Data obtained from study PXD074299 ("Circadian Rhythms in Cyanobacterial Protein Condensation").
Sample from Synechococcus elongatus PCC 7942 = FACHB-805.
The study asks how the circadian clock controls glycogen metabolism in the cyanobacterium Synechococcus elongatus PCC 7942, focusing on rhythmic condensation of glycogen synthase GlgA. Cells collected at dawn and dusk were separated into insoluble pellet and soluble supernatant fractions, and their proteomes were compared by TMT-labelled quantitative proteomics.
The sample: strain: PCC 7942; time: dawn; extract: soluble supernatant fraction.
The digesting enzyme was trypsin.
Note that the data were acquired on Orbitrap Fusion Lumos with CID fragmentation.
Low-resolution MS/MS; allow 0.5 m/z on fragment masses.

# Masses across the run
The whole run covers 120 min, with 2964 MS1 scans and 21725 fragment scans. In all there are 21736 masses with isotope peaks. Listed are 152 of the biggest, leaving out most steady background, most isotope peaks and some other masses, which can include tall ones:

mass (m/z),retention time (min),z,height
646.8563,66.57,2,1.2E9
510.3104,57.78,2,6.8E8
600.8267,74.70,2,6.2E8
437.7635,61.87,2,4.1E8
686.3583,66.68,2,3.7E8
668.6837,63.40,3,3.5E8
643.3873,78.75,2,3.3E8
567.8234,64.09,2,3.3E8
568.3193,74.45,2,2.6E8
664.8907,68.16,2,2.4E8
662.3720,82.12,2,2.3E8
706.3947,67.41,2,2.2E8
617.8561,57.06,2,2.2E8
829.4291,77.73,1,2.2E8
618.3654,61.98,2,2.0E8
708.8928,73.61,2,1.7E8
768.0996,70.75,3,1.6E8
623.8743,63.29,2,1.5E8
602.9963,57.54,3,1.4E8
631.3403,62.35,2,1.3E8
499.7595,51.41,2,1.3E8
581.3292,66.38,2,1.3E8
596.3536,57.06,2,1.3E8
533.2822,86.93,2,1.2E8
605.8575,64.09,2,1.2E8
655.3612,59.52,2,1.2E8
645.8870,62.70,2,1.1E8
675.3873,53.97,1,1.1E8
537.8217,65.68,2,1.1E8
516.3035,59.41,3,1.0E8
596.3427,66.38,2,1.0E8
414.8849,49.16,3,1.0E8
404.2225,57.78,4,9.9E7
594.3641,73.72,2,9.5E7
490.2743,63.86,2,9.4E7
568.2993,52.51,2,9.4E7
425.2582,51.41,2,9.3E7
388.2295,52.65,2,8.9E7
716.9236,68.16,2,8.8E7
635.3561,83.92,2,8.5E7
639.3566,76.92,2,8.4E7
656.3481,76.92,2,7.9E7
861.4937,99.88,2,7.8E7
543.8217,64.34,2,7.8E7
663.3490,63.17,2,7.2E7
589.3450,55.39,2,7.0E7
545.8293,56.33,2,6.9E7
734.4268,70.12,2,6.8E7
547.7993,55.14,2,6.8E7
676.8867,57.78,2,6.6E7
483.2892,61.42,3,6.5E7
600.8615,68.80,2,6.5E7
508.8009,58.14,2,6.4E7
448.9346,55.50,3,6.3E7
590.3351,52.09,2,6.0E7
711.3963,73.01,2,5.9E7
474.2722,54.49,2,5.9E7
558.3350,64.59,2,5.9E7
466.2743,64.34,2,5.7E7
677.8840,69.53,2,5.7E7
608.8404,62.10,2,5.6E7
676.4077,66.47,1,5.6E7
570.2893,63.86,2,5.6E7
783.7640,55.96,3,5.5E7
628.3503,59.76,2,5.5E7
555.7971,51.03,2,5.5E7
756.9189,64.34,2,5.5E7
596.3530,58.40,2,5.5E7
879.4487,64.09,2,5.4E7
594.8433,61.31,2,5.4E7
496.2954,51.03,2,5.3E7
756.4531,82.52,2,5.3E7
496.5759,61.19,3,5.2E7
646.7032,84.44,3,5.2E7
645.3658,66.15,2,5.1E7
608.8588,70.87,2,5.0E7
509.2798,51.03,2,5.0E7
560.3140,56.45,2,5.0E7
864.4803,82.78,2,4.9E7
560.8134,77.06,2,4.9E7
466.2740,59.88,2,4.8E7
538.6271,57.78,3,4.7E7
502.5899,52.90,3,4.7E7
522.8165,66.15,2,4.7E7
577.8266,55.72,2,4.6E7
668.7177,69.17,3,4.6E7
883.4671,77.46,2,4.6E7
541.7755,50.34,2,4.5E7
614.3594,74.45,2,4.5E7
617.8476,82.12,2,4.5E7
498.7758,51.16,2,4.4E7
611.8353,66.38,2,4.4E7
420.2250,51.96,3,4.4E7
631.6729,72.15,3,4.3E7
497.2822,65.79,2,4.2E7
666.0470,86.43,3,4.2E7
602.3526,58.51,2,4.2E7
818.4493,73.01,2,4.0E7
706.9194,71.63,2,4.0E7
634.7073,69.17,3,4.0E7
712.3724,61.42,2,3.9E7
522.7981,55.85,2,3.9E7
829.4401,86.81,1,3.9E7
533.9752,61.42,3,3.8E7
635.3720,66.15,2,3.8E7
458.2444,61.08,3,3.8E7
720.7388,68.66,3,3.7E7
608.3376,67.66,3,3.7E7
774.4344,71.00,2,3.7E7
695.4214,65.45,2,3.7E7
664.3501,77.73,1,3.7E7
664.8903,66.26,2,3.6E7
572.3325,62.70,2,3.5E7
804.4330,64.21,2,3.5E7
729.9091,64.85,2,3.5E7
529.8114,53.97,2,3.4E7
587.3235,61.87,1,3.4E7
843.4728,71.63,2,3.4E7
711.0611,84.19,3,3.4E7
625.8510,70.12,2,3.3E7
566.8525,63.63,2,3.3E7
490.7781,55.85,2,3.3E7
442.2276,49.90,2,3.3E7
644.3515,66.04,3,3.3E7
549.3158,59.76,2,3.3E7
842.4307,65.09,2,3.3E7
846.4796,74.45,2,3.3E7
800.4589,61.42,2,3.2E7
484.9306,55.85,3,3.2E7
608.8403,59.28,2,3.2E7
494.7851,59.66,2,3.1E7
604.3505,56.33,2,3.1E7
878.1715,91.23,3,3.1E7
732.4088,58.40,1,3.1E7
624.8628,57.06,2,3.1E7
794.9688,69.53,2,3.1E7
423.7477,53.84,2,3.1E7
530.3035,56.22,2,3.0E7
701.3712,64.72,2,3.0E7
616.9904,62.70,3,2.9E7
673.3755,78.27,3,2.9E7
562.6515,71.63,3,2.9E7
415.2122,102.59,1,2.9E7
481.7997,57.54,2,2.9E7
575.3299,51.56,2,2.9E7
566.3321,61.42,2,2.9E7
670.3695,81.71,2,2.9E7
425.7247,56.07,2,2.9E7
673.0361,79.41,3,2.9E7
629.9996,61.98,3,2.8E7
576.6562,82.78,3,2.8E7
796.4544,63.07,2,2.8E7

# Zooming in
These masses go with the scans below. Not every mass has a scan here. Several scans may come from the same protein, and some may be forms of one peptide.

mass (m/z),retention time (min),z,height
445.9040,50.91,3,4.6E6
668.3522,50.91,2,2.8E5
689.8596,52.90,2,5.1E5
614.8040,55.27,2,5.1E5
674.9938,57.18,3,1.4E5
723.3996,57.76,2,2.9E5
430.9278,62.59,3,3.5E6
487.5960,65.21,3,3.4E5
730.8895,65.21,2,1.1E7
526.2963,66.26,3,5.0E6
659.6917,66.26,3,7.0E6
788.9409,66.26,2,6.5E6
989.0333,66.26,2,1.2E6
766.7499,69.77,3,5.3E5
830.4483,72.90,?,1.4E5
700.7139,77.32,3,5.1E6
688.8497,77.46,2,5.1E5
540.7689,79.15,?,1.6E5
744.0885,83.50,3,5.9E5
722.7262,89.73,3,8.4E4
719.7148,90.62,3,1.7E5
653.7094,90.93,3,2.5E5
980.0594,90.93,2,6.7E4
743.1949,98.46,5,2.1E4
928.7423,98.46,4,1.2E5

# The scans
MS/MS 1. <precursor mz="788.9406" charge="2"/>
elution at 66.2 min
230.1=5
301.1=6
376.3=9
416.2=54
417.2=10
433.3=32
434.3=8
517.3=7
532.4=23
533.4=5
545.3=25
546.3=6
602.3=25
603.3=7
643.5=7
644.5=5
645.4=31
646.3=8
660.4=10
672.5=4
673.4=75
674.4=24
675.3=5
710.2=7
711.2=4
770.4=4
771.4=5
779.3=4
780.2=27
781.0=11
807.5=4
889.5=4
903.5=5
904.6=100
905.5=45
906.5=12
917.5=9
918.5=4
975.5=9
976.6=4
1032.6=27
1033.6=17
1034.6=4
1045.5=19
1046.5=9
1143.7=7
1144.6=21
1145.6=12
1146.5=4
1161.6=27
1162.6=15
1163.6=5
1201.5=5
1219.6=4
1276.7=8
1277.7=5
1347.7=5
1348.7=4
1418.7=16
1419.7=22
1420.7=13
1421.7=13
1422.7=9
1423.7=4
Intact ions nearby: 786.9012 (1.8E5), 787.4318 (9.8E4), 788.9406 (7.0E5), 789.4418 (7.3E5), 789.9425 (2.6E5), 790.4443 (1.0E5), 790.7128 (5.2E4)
Potential peptides:
* [TMT6plex]-ADEGAPFQVGK[TMT6plex] (confident, 99%)
Source protein: Carboxysome assembly protein CcmM (ccmM, Q03513)
Fragment ions: {"376.3": "y1 +K[TMT6plex]", "433.3": "y2 +G", "532.4": "y3 +V", "660.4": "y4 +Q", "807.5": "y5 +F", "904.6": "y6 +P", "975.5": "y7 +A", "1032.6": "y8 +G", "1161.6": "y9 +E", "1276.7": "y10 +D", "301.1": "b1 +[TMT6plex]-A", "416.2": "b2 +D", "545.3": "b3 +E", "602.3": "b4 +G", "673.4": "b5 +A", "770.4": "b6 +P", "917.5": "b7 +F", "1045.5": "b8 +Q", "1144.6": "b9 +V", "1201.5": "b10 +G", "643.5": "y4-NH3", "1143.7": "y9-H2O", "517.3": "a3", "645.4": "a5", "889.5": "a7", "780.2": "precursor-H2O++", "417.2": "b2 13C", "434.3": "y2 13C", "533.4": "y3 13C", "546.3": "b3 13C", "603.3": "b4 13C", "674.4": "b5 13C", "905.5": "y6 13C", "918.5": "b7 13C", "976.6": "y7 13C", "1033.6": "y8 13C", "1046.5": "b8 13C", "1145.6": "b9 13C", "1162.6": "y9 13C", "1277.7": "y10 13C"}

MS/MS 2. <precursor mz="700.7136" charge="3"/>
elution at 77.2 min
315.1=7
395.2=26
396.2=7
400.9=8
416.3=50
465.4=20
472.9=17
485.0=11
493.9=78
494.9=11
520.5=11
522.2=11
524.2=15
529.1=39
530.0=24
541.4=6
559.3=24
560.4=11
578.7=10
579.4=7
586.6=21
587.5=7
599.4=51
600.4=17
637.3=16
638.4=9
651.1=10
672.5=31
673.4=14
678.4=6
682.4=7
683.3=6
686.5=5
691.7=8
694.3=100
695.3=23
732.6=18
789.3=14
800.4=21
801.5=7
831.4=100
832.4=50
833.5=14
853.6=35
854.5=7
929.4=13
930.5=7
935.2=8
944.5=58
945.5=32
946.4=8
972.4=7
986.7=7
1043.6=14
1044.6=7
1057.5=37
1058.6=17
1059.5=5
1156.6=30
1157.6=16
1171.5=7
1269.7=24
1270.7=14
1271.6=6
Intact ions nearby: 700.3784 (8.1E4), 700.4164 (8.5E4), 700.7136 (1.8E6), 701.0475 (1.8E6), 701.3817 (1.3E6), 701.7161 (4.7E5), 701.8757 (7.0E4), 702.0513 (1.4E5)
Potential peptides:
* [TMT6plex]-ESILQEGAVIHGLEYGR (confident, 99%)
Source protein: Carboxysome assembly protein CcmM (ccmM, Q03513)
Fragment ions: {"395.2": "y3 +YGR", "524.2": "y4 +E", "637.3": "y5 +L", "694.3": "y6 +G", "831.4": "y7 +H", "416.3": "y7++", "944.5": "y8 +I", "472.9": "y8++", "1043.6": "y9 +V", "522.2": "y9++", "1171.5": "y11 +GA", "586.6": "y11++", "651.1": "y12++ +E", "559.3": "b3 +[TMT6plex]-ESI", "672.5": "b4 +L", "800.4": "b5 +Q", "400.9": "b5++", "929.4": "b6 +E", "465.4": "b6++", "986.7": "b7 +G", "493.9": "b7++", "1057.5": "b8 +A", "529.1": "b8++", "1156.6": "b9 +V", "578.7": "b9++", "1269.7": "b10 +I", "732.6": "b12++ +HG", "789.3": "b13++ +L", "853.6": "b14++ +E", "935.2": "b15++ +Y", "541.4": "b3-H2O", "396.2": "y3 13C", "560.4": "b3 13C", "638.4": "y5 13C", "673.4": "b4 13C", "695.3": "y6 13C", "801.5": "b5 13C", "832.4": "y7 13C", "930.5": "b6 13C", "945.5": "y8 13C", "1044.6": "y9 13C", "1058.6": "b8 13C", "1157.6": "b9 13C", "1270.7": "b10 13C"}

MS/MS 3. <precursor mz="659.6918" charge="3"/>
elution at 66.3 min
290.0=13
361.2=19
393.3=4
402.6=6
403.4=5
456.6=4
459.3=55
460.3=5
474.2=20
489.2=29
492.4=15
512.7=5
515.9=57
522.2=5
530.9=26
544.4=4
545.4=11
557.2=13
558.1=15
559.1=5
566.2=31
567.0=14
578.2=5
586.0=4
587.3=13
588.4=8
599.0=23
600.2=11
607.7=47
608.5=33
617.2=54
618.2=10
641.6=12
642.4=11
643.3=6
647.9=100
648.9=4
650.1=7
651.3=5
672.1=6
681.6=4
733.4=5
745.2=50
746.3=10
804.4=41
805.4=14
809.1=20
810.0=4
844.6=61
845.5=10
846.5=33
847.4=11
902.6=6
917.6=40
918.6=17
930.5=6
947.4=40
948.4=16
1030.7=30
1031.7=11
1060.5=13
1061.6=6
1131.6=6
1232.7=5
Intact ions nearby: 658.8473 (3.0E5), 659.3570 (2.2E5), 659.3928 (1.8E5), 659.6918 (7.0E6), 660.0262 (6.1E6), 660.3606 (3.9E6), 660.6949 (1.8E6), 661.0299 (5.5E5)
Potential peptides:
* [TMT6plex]-YVPSGAIITTQQQADR (confident, 99%)
Source protein: Carboxysome assembly protein CcmM (ccmM, Q03513)
Fragment ions: {"361.2": "y3 +ADR", "489.2": "y4 +Q", "617.2": "y5 +Q", "846.5": "y7 +TQ", "947.4": "y8 +T", "1060.5": "y9 +I", "530.9": "y9++", "587.3": "y10++ +I", "393.3": "b1 +[TMT6plex]-Y", "492.4": "b2 +V", "733.4": "b5 +PSG", "804.4": "b6 +A", "917.6": "b7 +I", "459.3": "b7++", "1030.7": "b8 +I", "515.9": "b8++", "1131.6": "b9 +T", "566.2": "b9++", "1232.7": "b10 +T", "809.1": "b13++ +QQQ", "844.6": "b14++ +A", "930.5": "y8-NH3", "474.2": "y8++ or b2-H2O", "745.2": "y6 or b12++", "618.2": "y5 13C", "805.4": "b6 13C", "847.4": "y7 13C", "918.6": "b7 13C", "948.4": "y8 13C", "1031.7": "b8 13C", "1061.6": "y9 13C"}

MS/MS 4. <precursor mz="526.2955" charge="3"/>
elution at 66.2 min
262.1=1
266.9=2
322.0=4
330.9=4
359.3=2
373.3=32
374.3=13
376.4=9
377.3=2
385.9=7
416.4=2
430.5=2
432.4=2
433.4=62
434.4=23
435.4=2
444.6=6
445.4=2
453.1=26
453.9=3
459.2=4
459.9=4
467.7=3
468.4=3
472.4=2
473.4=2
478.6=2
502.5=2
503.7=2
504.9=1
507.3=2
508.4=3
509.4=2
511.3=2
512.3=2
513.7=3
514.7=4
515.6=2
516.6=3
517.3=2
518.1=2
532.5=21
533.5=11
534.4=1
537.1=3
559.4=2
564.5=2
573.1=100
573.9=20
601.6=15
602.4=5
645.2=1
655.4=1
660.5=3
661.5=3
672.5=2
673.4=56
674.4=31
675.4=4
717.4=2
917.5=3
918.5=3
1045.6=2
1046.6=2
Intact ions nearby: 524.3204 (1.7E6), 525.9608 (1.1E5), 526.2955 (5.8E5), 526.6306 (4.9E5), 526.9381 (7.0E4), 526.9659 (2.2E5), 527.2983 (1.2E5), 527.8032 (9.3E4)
Same neutral mass as scan 1, in a different charge state and at about the same time. Recurring here: that scan's b5, b7, b8, y1, y2, y3 and y4.
Potential peptides:
* [TMT6plex]-ADEGAPFQVGK[TMT6plex] (confident, 99%)
Source protein: Carboxysome assembly protein CcmM (ccmM, Q03513)
Fragment ions: {"376.4": "y1 +K[TMT6plex]", "433.4": "y2 +G", "532.5": "y3 +V", "660.5": "y4 +Q", "330.9": "y4++", "453.1": "y6++ +PF", "673.4": "b5", "385.9": "b6++ +P", "917.5": "b7 +F", "1045.6": "b8 +Q", "573.1": "b9++ +V", "601.6": "b10++ +G", "517.3": "a3", "377.3": "y1 13C", "434.4": "y2 13C", "674.4": "b5 13C"}

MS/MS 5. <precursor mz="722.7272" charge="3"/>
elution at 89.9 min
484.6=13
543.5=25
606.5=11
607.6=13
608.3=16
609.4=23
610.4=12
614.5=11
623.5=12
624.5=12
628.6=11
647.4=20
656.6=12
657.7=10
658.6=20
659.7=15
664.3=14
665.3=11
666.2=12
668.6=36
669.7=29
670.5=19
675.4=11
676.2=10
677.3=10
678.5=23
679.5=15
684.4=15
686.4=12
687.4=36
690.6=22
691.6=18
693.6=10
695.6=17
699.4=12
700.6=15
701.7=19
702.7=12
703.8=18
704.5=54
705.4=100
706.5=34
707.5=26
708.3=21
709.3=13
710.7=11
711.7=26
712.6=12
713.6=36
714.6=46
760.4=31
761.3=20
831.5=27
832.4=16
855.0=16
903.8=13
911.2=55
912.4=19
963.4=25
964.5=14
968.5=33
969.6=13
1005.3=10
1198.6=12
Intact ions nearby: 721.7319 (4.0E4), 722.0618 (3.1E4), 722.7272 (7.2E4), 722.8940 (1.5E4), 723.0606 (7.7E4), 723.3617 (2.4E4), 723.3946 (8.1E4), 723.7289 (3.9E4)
Potential peptides:
* [TMT6plex]-AIAQAC[Carbamidomethyl]QLIHALTGEANR (probable, 90%)
Source protein: Uncharacterized protein (Synpcc7942_1139, Q31P50)
Fragment ions: {"647.4": "y6", "760.4": "y7 +L", "831.5": "y8 +A", "968.5": "y9 +H", "684.4": "b5", "1198.6": "b9", "668.6": "b10++ +H", "832.4": "y8 13C", "969.6": "y9 13C"}

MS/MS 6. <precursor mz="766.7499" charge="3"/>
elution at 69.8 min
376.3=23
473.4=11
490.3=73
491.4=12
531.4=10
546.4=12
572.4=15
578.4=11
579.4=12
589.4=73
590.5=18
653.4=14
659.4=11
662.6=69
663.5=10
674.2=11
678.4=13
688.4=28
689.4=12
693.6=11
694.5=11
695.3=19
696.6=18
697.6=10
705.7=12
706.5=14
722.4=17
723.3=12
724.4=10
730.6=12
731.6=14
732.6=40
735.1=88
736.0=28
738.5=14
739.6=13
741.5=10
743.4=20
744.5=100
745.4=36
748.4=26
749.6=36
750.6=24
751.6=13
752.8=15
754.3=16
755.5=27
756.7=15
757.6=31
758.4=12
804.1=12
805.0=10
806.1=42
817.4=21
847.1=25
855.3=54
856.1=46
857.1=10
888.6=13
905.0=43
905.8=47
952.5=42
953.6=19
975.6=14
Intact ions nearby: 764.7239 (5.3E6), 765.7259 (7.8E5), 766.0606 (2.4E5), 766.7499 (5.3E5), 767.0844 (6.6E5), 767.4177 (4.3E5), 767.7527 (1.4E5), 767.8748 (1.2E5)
Potential peptides:
* [TMT6plex]-QSSYASVSGNLSAEVVNK[TMT6plex] (confident, 99%)
Source protein: Carboxysome assembly protein CcmM (ccmM, Q03513)
Fragment ions: {"376.3": "y1 +K[TMT6plex]", "490.3": "y2 +N", "589.4": "y3 +V", "688.4": "y4 +V", "888.6": "y6 +AE", "975.6": "y7 +S", "695.3": "b4", "952.5": "b7 +ASV", "662.6": "b11++", "741.5": "b13++ +SA", "806.1": "b14++ +E", "855.3": "b15++ +V", "905.0": "b16++ +V", "572.4": "y3-NH3", "732.6": "b13-H2O++", "491.4": "y2 13C", "590.5": "y3 13C", "689.4": "y4 13C", "953.6": "b7 13C"}

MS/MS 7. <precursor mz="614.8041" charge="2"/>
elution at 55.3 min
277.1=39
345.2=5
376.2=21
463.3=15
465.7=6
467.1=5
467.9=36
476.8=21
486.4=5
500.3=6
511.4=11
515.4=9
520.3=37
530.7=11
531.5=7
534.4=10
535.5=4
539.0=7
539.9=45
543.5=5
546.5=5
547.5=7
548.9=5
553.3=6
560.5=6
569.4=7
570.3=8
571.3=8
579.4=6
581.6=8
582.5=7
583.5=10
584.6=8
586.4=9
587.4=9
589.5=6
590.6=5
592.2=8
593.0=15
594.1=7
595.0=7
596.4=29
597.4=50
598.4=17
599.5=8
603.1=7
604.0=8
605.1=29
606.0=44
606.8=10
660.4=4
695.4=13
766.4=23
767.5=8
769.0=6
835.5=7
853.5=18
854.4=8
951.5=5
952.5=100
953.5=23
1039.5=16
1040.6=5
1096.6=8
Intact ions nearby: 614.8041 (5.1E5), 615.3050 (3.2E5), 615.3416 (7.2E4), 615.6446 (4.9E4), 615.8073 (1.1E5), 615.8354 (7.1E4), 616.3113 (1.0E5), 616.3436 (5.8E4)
Potential peptides:
* [TMT6plex]-QSSYASVSGN (confident, 99%)
Source protein: Carboxysome assembly protein CcmM (ccmM, Q03513)
Fragment ions: {"277.1": "y3 +SGN", "376.2": "y4 +V", "463.3": "y5 +S", "534.4": "y6 +A", "695.4": "b4", "766.4": "b5 +A", "853.5": "b6 +S", "952.5": "b7 +V", "1039.5": "b8 +S", "1096.6": "b9 +G", "515.4": "b3-NH3", "835.5": "b6-H2O", "606.0": "precursor-H2O++", "535.5": "y6 13C", "767.5": "b5 13C", "953.5": "b7 13C", "1040.6": "b8 13C"}

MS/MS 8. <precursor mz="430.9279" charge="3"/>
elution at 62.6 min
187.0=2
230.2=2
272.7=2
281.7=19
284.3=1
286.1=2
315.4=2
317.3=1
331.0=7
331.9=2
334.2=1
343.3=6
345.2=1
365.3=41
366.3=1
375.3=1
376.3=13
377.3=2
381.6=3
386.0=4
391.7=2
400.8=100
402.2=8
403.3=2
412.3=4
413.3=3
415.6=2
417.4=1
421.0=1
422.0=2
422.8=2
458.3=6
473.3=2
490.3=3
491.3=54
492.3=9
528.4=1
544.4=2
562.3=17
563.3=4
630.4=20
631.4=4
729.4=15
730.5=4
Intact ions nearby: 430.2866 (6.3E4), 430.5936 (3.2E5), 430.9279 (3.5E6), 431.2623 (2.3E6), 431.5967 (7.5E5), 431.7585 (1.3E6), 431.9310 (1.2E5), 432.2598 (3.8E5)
Potential peptides:
* [TMT6plex]-ISAEVADK[TMT6plex] (confident, 99%)
Source protein: Carboxysome assembly protein CcmM (ccmM, Q03513)
Fragment ions: {"376.3": "y1 +K[TMT6plex]", "491.3": "y2 +D", "562.3": "y3 +A", "281.7": "y3++", "343.3": "b1 +[TMT6plex]-I", "630.4": "b4 +SAE", "729.4": "b5 +V", "365.3": "b5++", "400.8": "b6++ +A", "458.3": "b7++ +D", "412.3": "b2-H2O", "377.3": "y1 13C", "492.3": "y2 13C", "563.3": "y3 13C", "631.4": "b4 13C", "730.5": "b5 13C"}

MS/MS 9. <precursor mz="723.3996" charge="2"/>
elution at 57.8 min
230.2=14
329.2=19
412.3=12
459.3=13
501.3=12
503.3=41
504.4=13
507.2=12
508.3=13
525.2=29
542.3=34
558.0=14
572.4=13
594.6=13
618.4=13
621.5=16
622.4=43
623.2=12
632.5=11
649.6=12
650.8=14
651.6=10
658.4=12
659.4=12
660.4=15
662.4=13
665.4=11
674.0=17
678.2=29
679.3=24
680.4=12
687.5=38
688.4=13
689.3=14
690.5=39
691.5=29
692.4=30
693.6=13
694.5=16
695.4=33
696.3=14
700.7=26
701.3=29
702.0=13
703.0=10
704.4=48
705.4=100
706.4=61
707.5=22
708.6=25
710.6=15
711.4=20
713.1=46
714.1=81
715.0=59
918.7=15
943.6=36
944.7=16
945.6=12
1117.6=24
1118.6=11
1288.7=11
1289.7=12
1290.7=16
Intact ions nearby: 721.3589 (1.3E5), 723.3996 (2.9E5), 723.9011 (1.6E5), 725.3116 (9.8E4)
Potential peptides:
* [TMT6plex]-VTAAQQDLQSR (confident, 99%)
Source protein: Uncharacterized protein (Synpcc7942_1139, Q31P50)
Fragment ions: {"503.3": "y4", "618.4": "y5 +D", "1117.6": "y10", "329.2": "b1 +[TMT6plex]-V", "501.3": "b3 +TA", "572.4": "b4 +A", "943.6": "b7 +QQD", "412.3": "b2-H2O", "714.1": "precursor-H2O++", "504.4": "y4 13C", "944.7": "b7 13C", "1118.6": "y10 13C"}

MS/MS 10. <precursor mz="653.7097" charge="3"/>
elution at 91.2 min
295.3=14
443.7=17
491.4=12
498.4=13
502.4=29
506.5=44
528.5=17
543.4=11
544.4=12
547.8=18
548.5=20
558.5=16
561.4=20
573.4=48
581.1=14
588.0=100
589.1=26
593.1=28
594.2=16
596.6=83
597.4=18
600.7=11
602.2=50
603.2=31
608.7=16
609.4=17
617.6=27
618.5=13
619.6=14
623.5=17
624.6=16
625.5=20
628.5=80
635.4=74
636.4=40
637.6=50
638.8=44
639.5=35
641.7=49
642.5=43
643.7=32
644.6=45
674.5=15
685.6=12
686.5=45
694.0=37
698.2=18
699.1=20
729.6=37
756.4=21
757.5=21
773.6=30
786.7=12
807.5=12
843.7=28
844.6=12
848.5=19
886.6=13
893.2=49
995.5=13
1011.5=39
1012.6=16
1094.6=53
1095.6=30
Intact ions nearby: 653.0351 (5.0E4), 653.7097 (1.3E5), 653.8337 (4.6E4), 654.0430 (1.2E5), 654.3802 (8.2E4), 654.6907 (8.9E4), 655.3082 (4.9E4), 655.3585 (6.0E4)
Potential peptides:
* [TMT6plex]-LYPAVINDSAIADLVR (probable, 90%)
Source protein: Peptidase M20D, amidohydrolase (Synpcc7942_0256, Q31RN1)
Fragment ions: {"502.4": "y4", "573.4": "y5 +A", "686.5": "y6 +I", "757.5": "y7 +A", "506.5": "b2 +[TMT6plex]-LY", "674.5": "b4 +PA", "773.6": "b5 +V", "886.6": "b6 +I", "558.5": "b8++ +ND", "602.2": "b9++ +S", "637.6": "b10++ +A", "694.0": "b11++ +I", "729.6": "b12++ +A", "843.7": "b14++ +DL", "893.2": "b15++ +V", "628.5": "b10-H2O++"}

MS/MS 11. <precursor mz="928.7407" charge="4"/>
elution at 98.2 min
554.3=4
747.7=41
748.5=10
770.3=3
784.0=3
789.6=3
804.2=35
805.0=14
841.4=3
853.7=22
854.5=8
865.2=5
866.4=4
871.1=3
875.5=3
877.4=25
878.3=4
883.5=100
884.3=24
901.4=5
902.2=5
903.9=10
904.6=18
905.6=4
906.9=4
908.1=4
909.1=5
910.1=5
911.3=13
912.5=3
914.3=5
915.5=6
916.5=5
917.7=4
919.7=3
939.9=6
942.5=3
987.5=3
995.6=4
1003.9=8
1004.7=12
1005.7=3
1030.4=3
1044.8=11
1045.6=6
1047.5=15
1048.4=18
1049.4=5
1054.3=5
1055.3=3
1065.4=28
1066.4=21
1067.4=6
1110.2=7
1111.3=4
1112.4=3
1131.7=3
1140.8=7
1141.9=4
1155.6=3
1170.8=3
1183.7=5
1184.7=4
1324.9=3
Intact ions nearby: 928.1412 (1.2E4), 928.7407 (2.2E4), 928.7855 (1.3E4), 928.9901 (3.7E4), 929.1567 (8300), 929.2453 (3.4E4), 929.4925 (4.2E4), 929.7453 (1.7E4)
Potential peptides:
* FQTSSWQSLPALSGQSEATVLPALESILQEHK[TMT6plex] (probable, 90%)
Source protein: Carboxysome assembly protein CcmM (ccmM, Q03513)
Fragment ions: {"770.3": "y4", "883.5": "y5 +L", "747.7": "y11++", "804.2": "y12++ +L", "1183.7": "y20++", "865.2": "b7", "1065.4": "b9 +SL", "1044.8": "b20-H2O++", "853.7": "b16++ or y13++", "1047.5": "b9-H2O or y17++", "884.3": "y5 13C", "1066.4": "b9 13C"}

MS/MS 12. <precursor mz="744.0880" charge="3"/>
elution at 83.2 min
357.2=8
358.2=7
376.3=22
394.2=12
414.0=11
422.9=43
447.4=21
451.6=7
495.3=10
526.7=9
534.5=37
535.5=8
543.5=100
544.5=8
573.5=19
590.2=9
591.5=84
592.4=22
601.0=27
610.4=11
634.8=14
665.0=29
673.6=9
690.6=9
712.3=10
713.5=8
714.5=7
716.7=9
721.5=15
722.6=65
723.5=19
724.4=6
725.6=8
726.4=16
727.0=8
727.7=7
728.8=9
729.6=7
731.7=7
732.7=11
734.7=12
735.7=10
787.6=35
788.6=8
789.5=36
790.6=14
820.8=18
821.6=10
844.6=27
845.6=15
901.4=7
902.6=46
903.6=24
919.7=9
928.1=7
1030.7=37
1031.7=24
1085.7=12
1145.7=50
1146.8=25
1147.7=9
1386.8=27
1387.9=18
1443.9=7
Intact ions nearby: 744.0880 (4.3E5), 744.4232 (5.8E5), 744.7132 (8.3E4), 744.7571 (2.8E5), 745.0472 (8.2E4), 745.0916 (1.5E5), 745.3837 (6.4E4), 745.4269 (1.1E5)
Potential peptides:
* [TMT6plex]-VFEALIQDP[Oxidation]QGPVGSAK[TMT6plex] (likely, 75%)
Source protein: Carboxysome assembly protein CcmM (ccmM, Q03513), if the peptide is right
Fragment ions: {"376.3": "y1 +K[TMT6plex]", "447.4": "y2 +A", "534.5": "y3 +S", "591.5": "y4 +G", "690.6": "y5 +V", "787.6": "y6 +P", "844.6": "y7 +G", "422.9": "y7++", "1085.7": "y9 +P[Oxidation]Q", "543.5": "y9++", "601.0": "y10++ +D", "665.0": "y11++ +Q", "721.5": "y12++ +I", "789.5": "b5", "902.6": "b6 +I", "1030.7": "b7 +Q", "1145.7": "b8 +D", "1386.8": "b10 +P[Oxidation]Q", "1443.9": "b11 +G", "722.6": "b11++", "820.8": "b13++ +PV", "928.1": "b16++ +GSA", "573.5": "b8++ or y4-H2O", "535.5": "y3 13C", "592.4": "y4 13C", "788.6": "y6 13C", "790.6": "b5 13C", "845.6": "y7 13C", "903.6": "b6 13C", "1031.7": "b7 13C", "1146.8": "b8 13C", "1387.9": "b10 13C"}

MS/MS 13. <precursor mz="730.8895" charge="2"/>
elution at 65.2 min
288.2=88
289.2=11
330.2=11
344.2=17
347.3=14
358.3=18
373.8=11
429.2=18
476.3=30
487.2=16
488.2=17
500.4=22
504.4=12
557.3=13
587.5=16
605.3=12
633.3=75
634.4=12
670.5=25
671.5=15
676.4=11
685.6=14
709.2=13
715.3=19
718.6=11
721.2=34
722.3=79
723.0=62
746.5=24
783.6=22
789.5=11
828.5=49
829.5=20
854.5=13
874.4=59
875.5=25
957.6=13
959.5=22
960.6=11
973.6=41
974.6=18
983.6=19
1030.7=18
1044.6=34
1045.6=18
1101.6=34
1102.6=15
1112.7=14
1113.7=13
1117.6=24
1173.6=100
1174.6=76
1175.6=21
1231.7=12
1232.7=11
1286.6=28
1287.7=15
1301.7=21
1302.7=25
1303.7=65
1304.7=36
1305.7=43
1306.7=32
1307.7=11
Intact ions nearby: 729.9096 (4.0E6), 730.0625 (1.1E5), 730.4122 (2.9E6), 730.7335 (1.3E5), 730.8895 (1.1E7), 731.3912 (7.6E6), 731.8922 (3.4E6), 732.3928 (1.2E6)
Potential peptides:
* [TMT6plex]-NC[Carbamidomethyl]ELQVAEIR (confident, 99%)
Source protein: Uncharacterized protein (Synpcc7942_1139, Q31P50)
Fragment ions: {"288.2": "y2 +IR", "488.2": "y4 +AE", "587.5": "y5 +V", "715.3": "y6 +Q", "358.3": "y6++", "828.5": "y7 +L", "957.6": "y8 +E", "1117.6": "y9 +C[Carbamidomethyl]", "344.2": "b1 +[TMT6plex]-N", "504.4": "b2 +C[Carbamidomethyl]", "633.3": "b3 +E", "746.5": "b4 +L", "874.4": "b5 +Q", "973.6": "b6 +V", "1044.6": "b7 +A", "1173.6": "b8 +E", "1286.6": "b9 +I", "487.2": "b2-NH3", "476.3": "a2", "605.3": "a3", "722.3": "precursor-H2O++", "634.4": "b3 13C", "829.5": "y7 13C", "875.5": "b5 13C", "974.6": "b6 13C", "1045.6": "b7 13C", "1174.6": "b8 13C", "1287.7": "b9 13C"}

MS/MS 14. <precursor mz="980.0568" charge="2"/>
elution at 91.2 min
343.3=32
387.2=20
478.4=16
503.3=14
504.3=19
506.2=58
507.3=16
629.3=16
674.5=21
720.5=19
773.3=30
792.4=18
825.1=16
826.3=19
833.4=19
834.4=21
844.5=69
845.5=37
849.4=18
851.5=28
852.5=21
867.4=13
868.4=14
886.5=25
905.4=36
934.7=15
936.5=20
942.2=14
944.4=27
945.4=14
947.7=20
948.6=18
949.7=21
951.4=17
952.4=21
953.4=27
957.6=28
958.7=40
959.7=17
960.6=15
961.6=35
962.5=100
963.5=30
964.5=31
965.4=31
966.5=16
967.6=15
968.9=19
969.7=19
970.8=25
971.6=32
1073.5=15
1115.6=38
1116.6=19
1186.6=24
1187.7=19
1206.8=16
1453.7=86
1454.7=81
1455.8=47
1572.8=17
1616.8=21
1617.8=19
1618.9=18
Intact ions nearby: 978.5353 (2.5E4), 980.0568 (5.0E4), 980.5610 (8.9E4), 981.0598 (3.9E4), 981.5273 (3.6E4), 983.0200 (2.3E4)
The same neutral mass as scan 10, in a different charge state and at about the same time. Recurring here: that scan's b2, b4, b5 and b6.
Potential peptides:
* [TMT6plex]-LYPAVINDSAIADLVR (confident, 99%)
Source protein: Peptidase M20D, amidohydrolase (Synpcc7942_0256, Q31RN1)
Fragment ions: {"387.2": "y3 +LVR", "844.5": "y8", "1073.5": "y10 +ND", "1186.6": "y11 +I", "1453.7": "y14 +PAV", "1616.8": "y15 +Y", "343.3": "b1 +[TMT6plex]-L", "506.2": "b2 +Y", "674.5": "b4 +PA", "773.3": "b5 +V", "886.5": "b6 +I", "1115.6": "b8 +ND", "1572.8": "b13", "868.4": "b6-H2O", "478.4": "a2", "507.3": "b2 13C", "845.5": "y8 13C", "1116.6": "b8 13C", "1187.7": "y11 13C", "1454.7": "y14 13C", "1617.8": "y15 13C"}

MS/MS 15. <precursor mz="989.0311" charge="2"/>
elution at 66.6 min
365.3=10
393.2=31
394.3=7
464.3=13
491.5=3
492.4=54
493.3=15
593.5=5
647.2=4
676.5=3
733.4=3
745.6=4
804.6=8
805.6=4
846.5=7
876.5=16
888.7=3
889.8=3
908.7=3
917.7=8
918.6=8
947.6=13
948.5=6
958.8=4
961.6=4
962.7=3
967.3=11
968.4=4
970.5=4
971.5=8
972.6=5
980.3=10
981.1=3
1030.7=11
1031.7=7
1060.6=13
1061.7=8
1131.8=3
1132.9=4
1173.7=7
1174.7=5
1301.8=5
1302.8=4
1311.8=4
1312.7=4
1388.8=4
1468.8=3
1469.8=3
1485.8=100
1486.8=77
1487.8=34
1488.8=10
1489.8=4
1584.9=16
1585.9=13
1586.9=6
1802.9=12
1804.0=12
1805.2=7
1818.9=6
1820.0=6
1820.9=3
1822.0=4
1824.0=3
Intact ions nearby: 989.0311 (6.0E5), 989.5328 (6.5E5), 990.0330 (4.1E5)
The same neutral mass as scan 3, in a different charge state and at about the same time. The peaks in common include that scan's b5, b6, b7, b8, b9, y7, y8 and y9.
Potential peptides:
* [TMT6plex]-YVPSGAIITTQQQADR (confident, 99%)
Source protein: Carboxysome assembly protein CcmM (ccmM, Q03513)
Fragment ions: {"846.5": "y7", "947.6": "y8 +T", "1060.6": "y9 +I", "1173.7": "y10 +I", "1301.8": "y12 +GA", "1388.8": "y13 +S", "1485.8": "y14 +P", "1584.9": "y15 +V", "393.2": "b1 +[TMT6plex]-Y", "492.4": "b2 +V", "676.5": "b4 +PS", "733.4": "b5 +G", "804.6": "b6 +A", "917.7": "b7 +I", "1030.7": "b8 +I", "1131.8": "b9 +T", "1802.9": "b15", "1468.8": "y14-NH3", "365.3": "a1", "464.3": "a2", "889.8": "a7", "980.3": "precursor-H2O++", "394.3": "b1 13C", "493.3": "b2 13C", "805.6": "b6 13C", "948.5": "y8 13C", "1031.7": "b8 13C", "1061.7": "y9 13C", "1174.7": "y10 13C", "1302.8": "y12 13C", "1469.8": "y14-NH3 13C", "1486.8": "y14 13C", "1585.9": "y15 13C", "1804.0": "b15 13C"}

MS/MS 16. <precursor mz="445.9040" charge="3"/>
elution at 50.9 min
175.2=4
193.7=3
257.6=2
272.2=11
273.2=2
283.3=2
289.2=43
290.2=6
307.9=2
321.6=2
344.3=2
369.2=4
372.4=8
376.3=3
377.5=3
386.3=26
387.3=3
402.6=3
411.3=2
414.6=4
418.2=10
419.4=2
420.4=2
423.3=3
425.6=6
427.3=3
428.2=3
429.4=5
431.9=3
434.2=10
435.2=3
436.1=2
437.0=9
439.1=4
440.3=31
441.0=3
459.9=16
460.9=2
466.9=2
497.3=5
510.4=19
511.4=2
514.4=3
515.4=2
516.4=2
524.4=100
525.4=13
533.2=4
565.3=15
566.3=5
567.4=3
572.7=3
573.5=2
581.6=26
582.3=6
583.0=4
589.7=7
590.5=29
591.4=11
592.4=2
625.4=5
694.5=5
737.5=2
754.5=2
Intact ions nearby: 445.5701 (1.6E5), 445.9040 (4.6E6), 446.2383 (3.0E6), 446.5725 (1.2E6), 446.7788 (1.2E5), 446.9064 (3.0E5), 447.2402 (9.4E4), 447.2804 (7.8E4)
Potential peptides:
* [TMT6plex]-RQQEFENR (confident, 99%)
Source protein: Uncharacterized protein (Synpcc7942_1139, Q31P50)
Fragment ions: {"175.2": "y1 +R", "289.2": "y2 +N", "418.2": "y3 +E", "565.3": "y4 +F", "514.4": "b2 +[TMT6plex]-RQ", "459.9": "b5++ +QEF", "524.4": "b6++ +E", "581.6": "b7++ +N", "272.2": "y2-NH3", "497.3": "b2-NH3", "625.4": "b3-NH3", "386.3": "b1 or b4++", "440.3": "precursor-H2O+++", "419.4": "y3 13C", "566.3": "y4 13C"}

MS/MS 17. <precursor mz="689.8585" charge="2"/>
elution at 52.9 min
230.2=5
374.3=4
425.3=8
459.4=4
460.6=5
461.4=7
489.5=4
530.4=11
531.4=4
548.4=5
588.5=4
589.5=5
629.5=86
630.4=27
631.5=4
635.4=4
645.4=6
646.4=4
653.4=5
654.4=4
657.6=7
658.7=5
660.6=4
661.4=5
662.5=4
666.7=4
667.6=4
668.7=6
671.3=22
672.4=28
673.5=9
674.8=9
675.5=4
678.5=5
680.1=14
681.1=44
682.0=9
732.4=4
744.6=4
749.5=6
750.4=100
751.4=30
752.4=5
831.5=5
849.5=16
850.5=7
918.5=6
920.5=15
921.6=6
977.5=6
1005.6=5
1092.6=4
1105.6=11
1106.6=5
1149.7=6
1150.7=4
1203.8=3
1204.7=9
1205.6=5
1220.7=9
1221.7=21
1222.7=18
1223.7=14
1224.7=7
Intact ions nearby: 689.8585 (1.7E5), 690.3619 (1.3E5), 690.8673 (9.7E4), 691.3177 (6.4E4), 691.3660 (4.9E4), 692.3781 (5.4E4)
Potential peptides:
* [TMT6plex]-GSSSSDVAGQVR (confident, 99%)
Source protein: Carboxysome assembly protein CcmM (ccmM, Q03513)
Fragment ions: {"459.4": "y4", "530.4": "y5 +A", "629.5": "y6 +V", "744.6": "y7 +D", "918.5": "y9 +SS", "1005.6": "y10 +S", "1092.6": "y11 +S", "374.3": "b2 +[TMT6plex]-GS", "461.4": "b3 +S", "548.4": "b4 +S", "635.4": "b5 +S", "750.4": "b6 +D", "849.5": "b7 +V", "920.5": "b8 +A", "977.5": "b9 +G", "1105.6": "b10 +Q", "1204.7": "b11 +V", "732.4": "b6-H2O", "681.1": "precursor-H2O++", "531.4": "y5 13C", "630.4": "y6 13C", "751.4": "b6 13C", "850.5": "b7 13C", "921.6": "b8 13C", "1106.6": "b10 13C", "1205.6": "b11 13C"}

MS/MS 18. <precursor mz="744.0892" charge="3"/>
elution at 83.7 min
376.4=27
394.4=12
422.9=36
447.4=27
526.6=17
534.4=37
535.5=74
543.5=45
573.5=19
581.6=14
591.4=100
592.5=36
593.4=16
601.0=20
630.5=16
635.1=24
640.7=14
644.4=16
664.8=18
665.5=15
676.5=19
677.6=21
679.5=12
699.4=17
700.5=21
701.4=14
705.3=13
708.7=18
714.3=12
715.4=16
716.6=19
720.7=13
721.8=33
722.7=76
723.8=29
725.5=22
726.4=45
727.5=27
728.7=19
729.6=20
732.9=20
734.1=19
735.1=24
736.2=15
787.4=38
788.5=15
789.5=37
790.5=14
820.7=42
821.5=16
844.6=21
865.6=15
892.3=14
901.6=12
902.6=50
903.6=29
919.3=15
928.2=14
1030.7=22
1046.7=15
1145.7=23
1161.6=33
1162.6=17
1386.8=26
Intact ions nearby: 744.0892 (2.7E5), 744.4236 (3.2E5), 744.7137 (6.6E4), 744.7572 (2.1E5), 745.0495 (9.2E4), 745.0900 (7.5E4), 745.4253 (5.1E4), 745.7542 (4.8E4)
Potential peptides:
* [TMT6plex]-VFEALIQDP[Oxidation]QGPVGSAK[TMT6plex] (likely, 70%)
Source protein: Carboxysome assembly protein CcmM (ccmM, Q03513), if the peptide is right
Fragment ions: {"376.4": "y1 +K[TMT6plex]", "447.4": "y2 +A", "534.4": "y3 +S", "591.4": "y4 +G", "787.4": "y6 +PV", "394.4": "y6++", "844.6": "y7 +G", "422.9": "y7++", "543.5": "y9++ +P[Oxidation]Q", "601.0": "y10++ +D", "664.8": "y11++ +Q", "721.8": "y12++ +I", "676.5": "b4", "789.5": "b5 +L", "902.6": "b6 +I", "1030.7": "b7 +Q", "1145.7": "b8 +D", "1386.8": "b10 +P[Oxidation]Q", "722.7": "b11++ +G", "820.7": "b13++ +PV", "928.2": "b16++ +GSA", "919.3": "b16-H2O++", "573.5": "b8++ or y4-H2O", "592.5": "y4 13C", "788.5": "y6 13C", "790.5": "b5 13C", "903.6": "b6 13C"}

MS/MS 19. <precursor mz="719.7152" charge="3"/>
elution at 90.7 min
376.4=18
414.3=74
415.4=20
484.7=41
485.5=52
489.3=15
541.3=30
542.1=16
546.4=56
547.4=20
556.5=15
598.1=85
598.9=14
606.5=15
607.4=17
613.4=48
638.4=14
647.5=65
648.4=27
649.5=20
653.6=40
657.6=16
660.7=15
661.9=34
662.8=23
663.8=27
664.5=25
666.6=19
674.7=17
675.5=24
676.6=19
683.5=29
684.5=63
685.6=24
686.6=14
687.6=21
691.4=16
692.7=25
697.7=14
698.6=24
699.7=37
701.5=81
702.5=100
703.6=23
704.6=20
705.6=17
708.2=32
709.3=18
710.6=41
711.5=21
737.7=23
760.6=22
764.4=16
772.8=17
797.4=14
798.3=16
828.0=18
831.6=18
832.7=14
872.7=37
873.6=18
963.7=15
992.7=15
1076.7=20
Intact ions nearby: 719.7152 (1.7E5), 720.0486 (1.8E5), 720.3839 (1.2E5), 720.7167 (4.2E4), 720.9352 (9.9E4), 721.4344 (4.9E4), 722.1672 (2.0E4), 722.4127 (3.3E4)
Compared with scan 5, this peptide measures about 9.04 Da lighter. Shared peaks include scan 5's b5, y6, y7 and y8.
Potential peptides:
* [TMT6plex]-AIAQAC[Trioxidation]QLIHALTGEANR (probable, 90%)
Source protein: Uncharacterized protein (Synpcc7942_1139, Q31P50)
Fragment ions: {"489.3": "y4", "546.4": "y5 +G", "647.5": "y6 +T", "760.6": "y7 +L", "831.6": "y8 +A", "484.7": "y9++ +H", "541.3": "y10++ +I", "598.1": "y11++ +L", "661.9": "y12++ +Q", "737.7": "y13++ +C[Trioxidation]", "872.7": "y16++ +AQA", "414.3": "b2 +[TMT6plex]-AI", "485.5": "b3 +A", "613.4": "b4 +Q", "684.5": "b5 +A", "963.7": "b7 +C[Trioxidation]Q", "1076.7": "b8 +L", "699.7": "b11++ +IHA", "666.6": "b5-H2O", "415.4": "b2 13C", "547.4": "y5 13C", "648.4": "y6 13C", "685.6": "b5 13C"}

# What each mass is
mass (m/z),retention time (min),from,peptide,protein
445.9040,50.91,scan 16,[TMT6plex]-RQQEFENR,Uncharacterized protein (Q31P50)
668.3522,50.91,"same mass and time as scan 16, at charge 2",[TMT6plex]-RQQEFENR,Uncharacterized protein (Q31P50)
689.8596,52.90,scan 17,[TMT6plex]-GSSSSDVAGQVR,ccmM
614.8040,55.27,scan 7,[TMT6plex]-QSSYASVSGN,ccmM
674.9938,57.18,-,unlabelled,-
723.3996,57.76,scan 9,[TMT6plex]-VTAAQQDLQSR,Uncharacterized protein (Q31P50)
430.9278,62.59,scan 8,[TMT6plex]-ISAEVADK[TMT6plex],ccmM
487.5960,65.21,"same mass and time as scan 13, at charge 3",[TMT6plex]-NC[Carbamidomethyl]ELQVAEIR,Uncharacterized protein (Q31P50)
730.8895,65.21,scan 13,[TMT6plex]-NC[Carbamidomethyl]ELQVAEIR,Uncharacterized protein (Q31P50)
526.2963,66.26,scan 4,[TMT6plex]-ADEGAPFQVGK[TMT6plex],ccmM
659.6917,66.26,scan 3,[TMT6plex]-YVPSGAIITTQQQADR,ccmM
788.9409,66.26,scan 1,[TMT6plex]-ADEGAPFQVGK[TMT6plex],ccmM
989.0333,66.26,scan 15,[TMT6plex]-YVPSGAIITTQQQADR,ccmM
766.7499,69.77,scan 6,[TMT6plex]-QSSYASVSGNLSAEVVNK[TMT6plex],ccmM
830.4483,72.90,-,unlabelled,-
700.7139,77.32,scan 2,[TMT6plex]-ESILQEGAVIHGLEYGR,ccmM
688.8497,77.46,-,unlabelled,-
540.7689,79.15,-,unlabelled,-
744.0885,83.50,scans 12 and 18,[TMT6plex]-VFEALIQDP[Oxidation]QGPVGSAK[TMT6plex] (uncertain),"ccmM, if the peptide is right"
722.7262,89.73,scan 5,[TMT6plex]-AIAQAC[Carbamidomethyl]QLIHALTGEANR,Uncharacterized protein (Q31P50)
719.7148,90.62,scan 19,[TMT6plex]-AIAQAC[Trioxidation]QLIHALTGEANR,Uncharacterized protein (Q31P50)
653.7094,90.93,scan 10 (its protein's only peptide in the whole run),[TMT6plex]-LYPAVINDSAIADLVR,"Peptidase M20D, amidohydrolase (Q31RN1) (rests on one peptide)"
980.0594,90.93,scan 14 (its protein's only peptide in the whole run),[TMT6plex]-LYPAVINDSAIADLVR,"Peptidase M20D, amidohydrolase (Q31RN1) (rests on one peptide)"
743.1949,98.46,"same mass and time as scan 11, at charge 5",FQTSSWQSLPALSGQSEATVLPALESILQEHK[TMT6plex],ccmM
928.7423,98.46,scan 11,FQTSSWQSLPALSGQSEATVLPALESILQEHK[TMT6plex],ccmM

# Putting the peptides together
- Scans 1, 2, 3, 4, 6, 7, 8, 11, 15 and 17: 8 peptides of Carboxysome assembly protein CcmM (ccmM, Q03513). These scans cover residues 52-79, 149-164, 331-348, 453-464, 473-480 and 483-514 of its 539 residues. Scans 12 and 18 may belong here too.
- Scans 5, 9, 13, 16 and 19: 4 peptides of Uncharacterized protein (Synpcc7942_1139, Q31P50). These scans cover residues 114-121, 219-229, 295-312 and 489-498 of its 556 residues.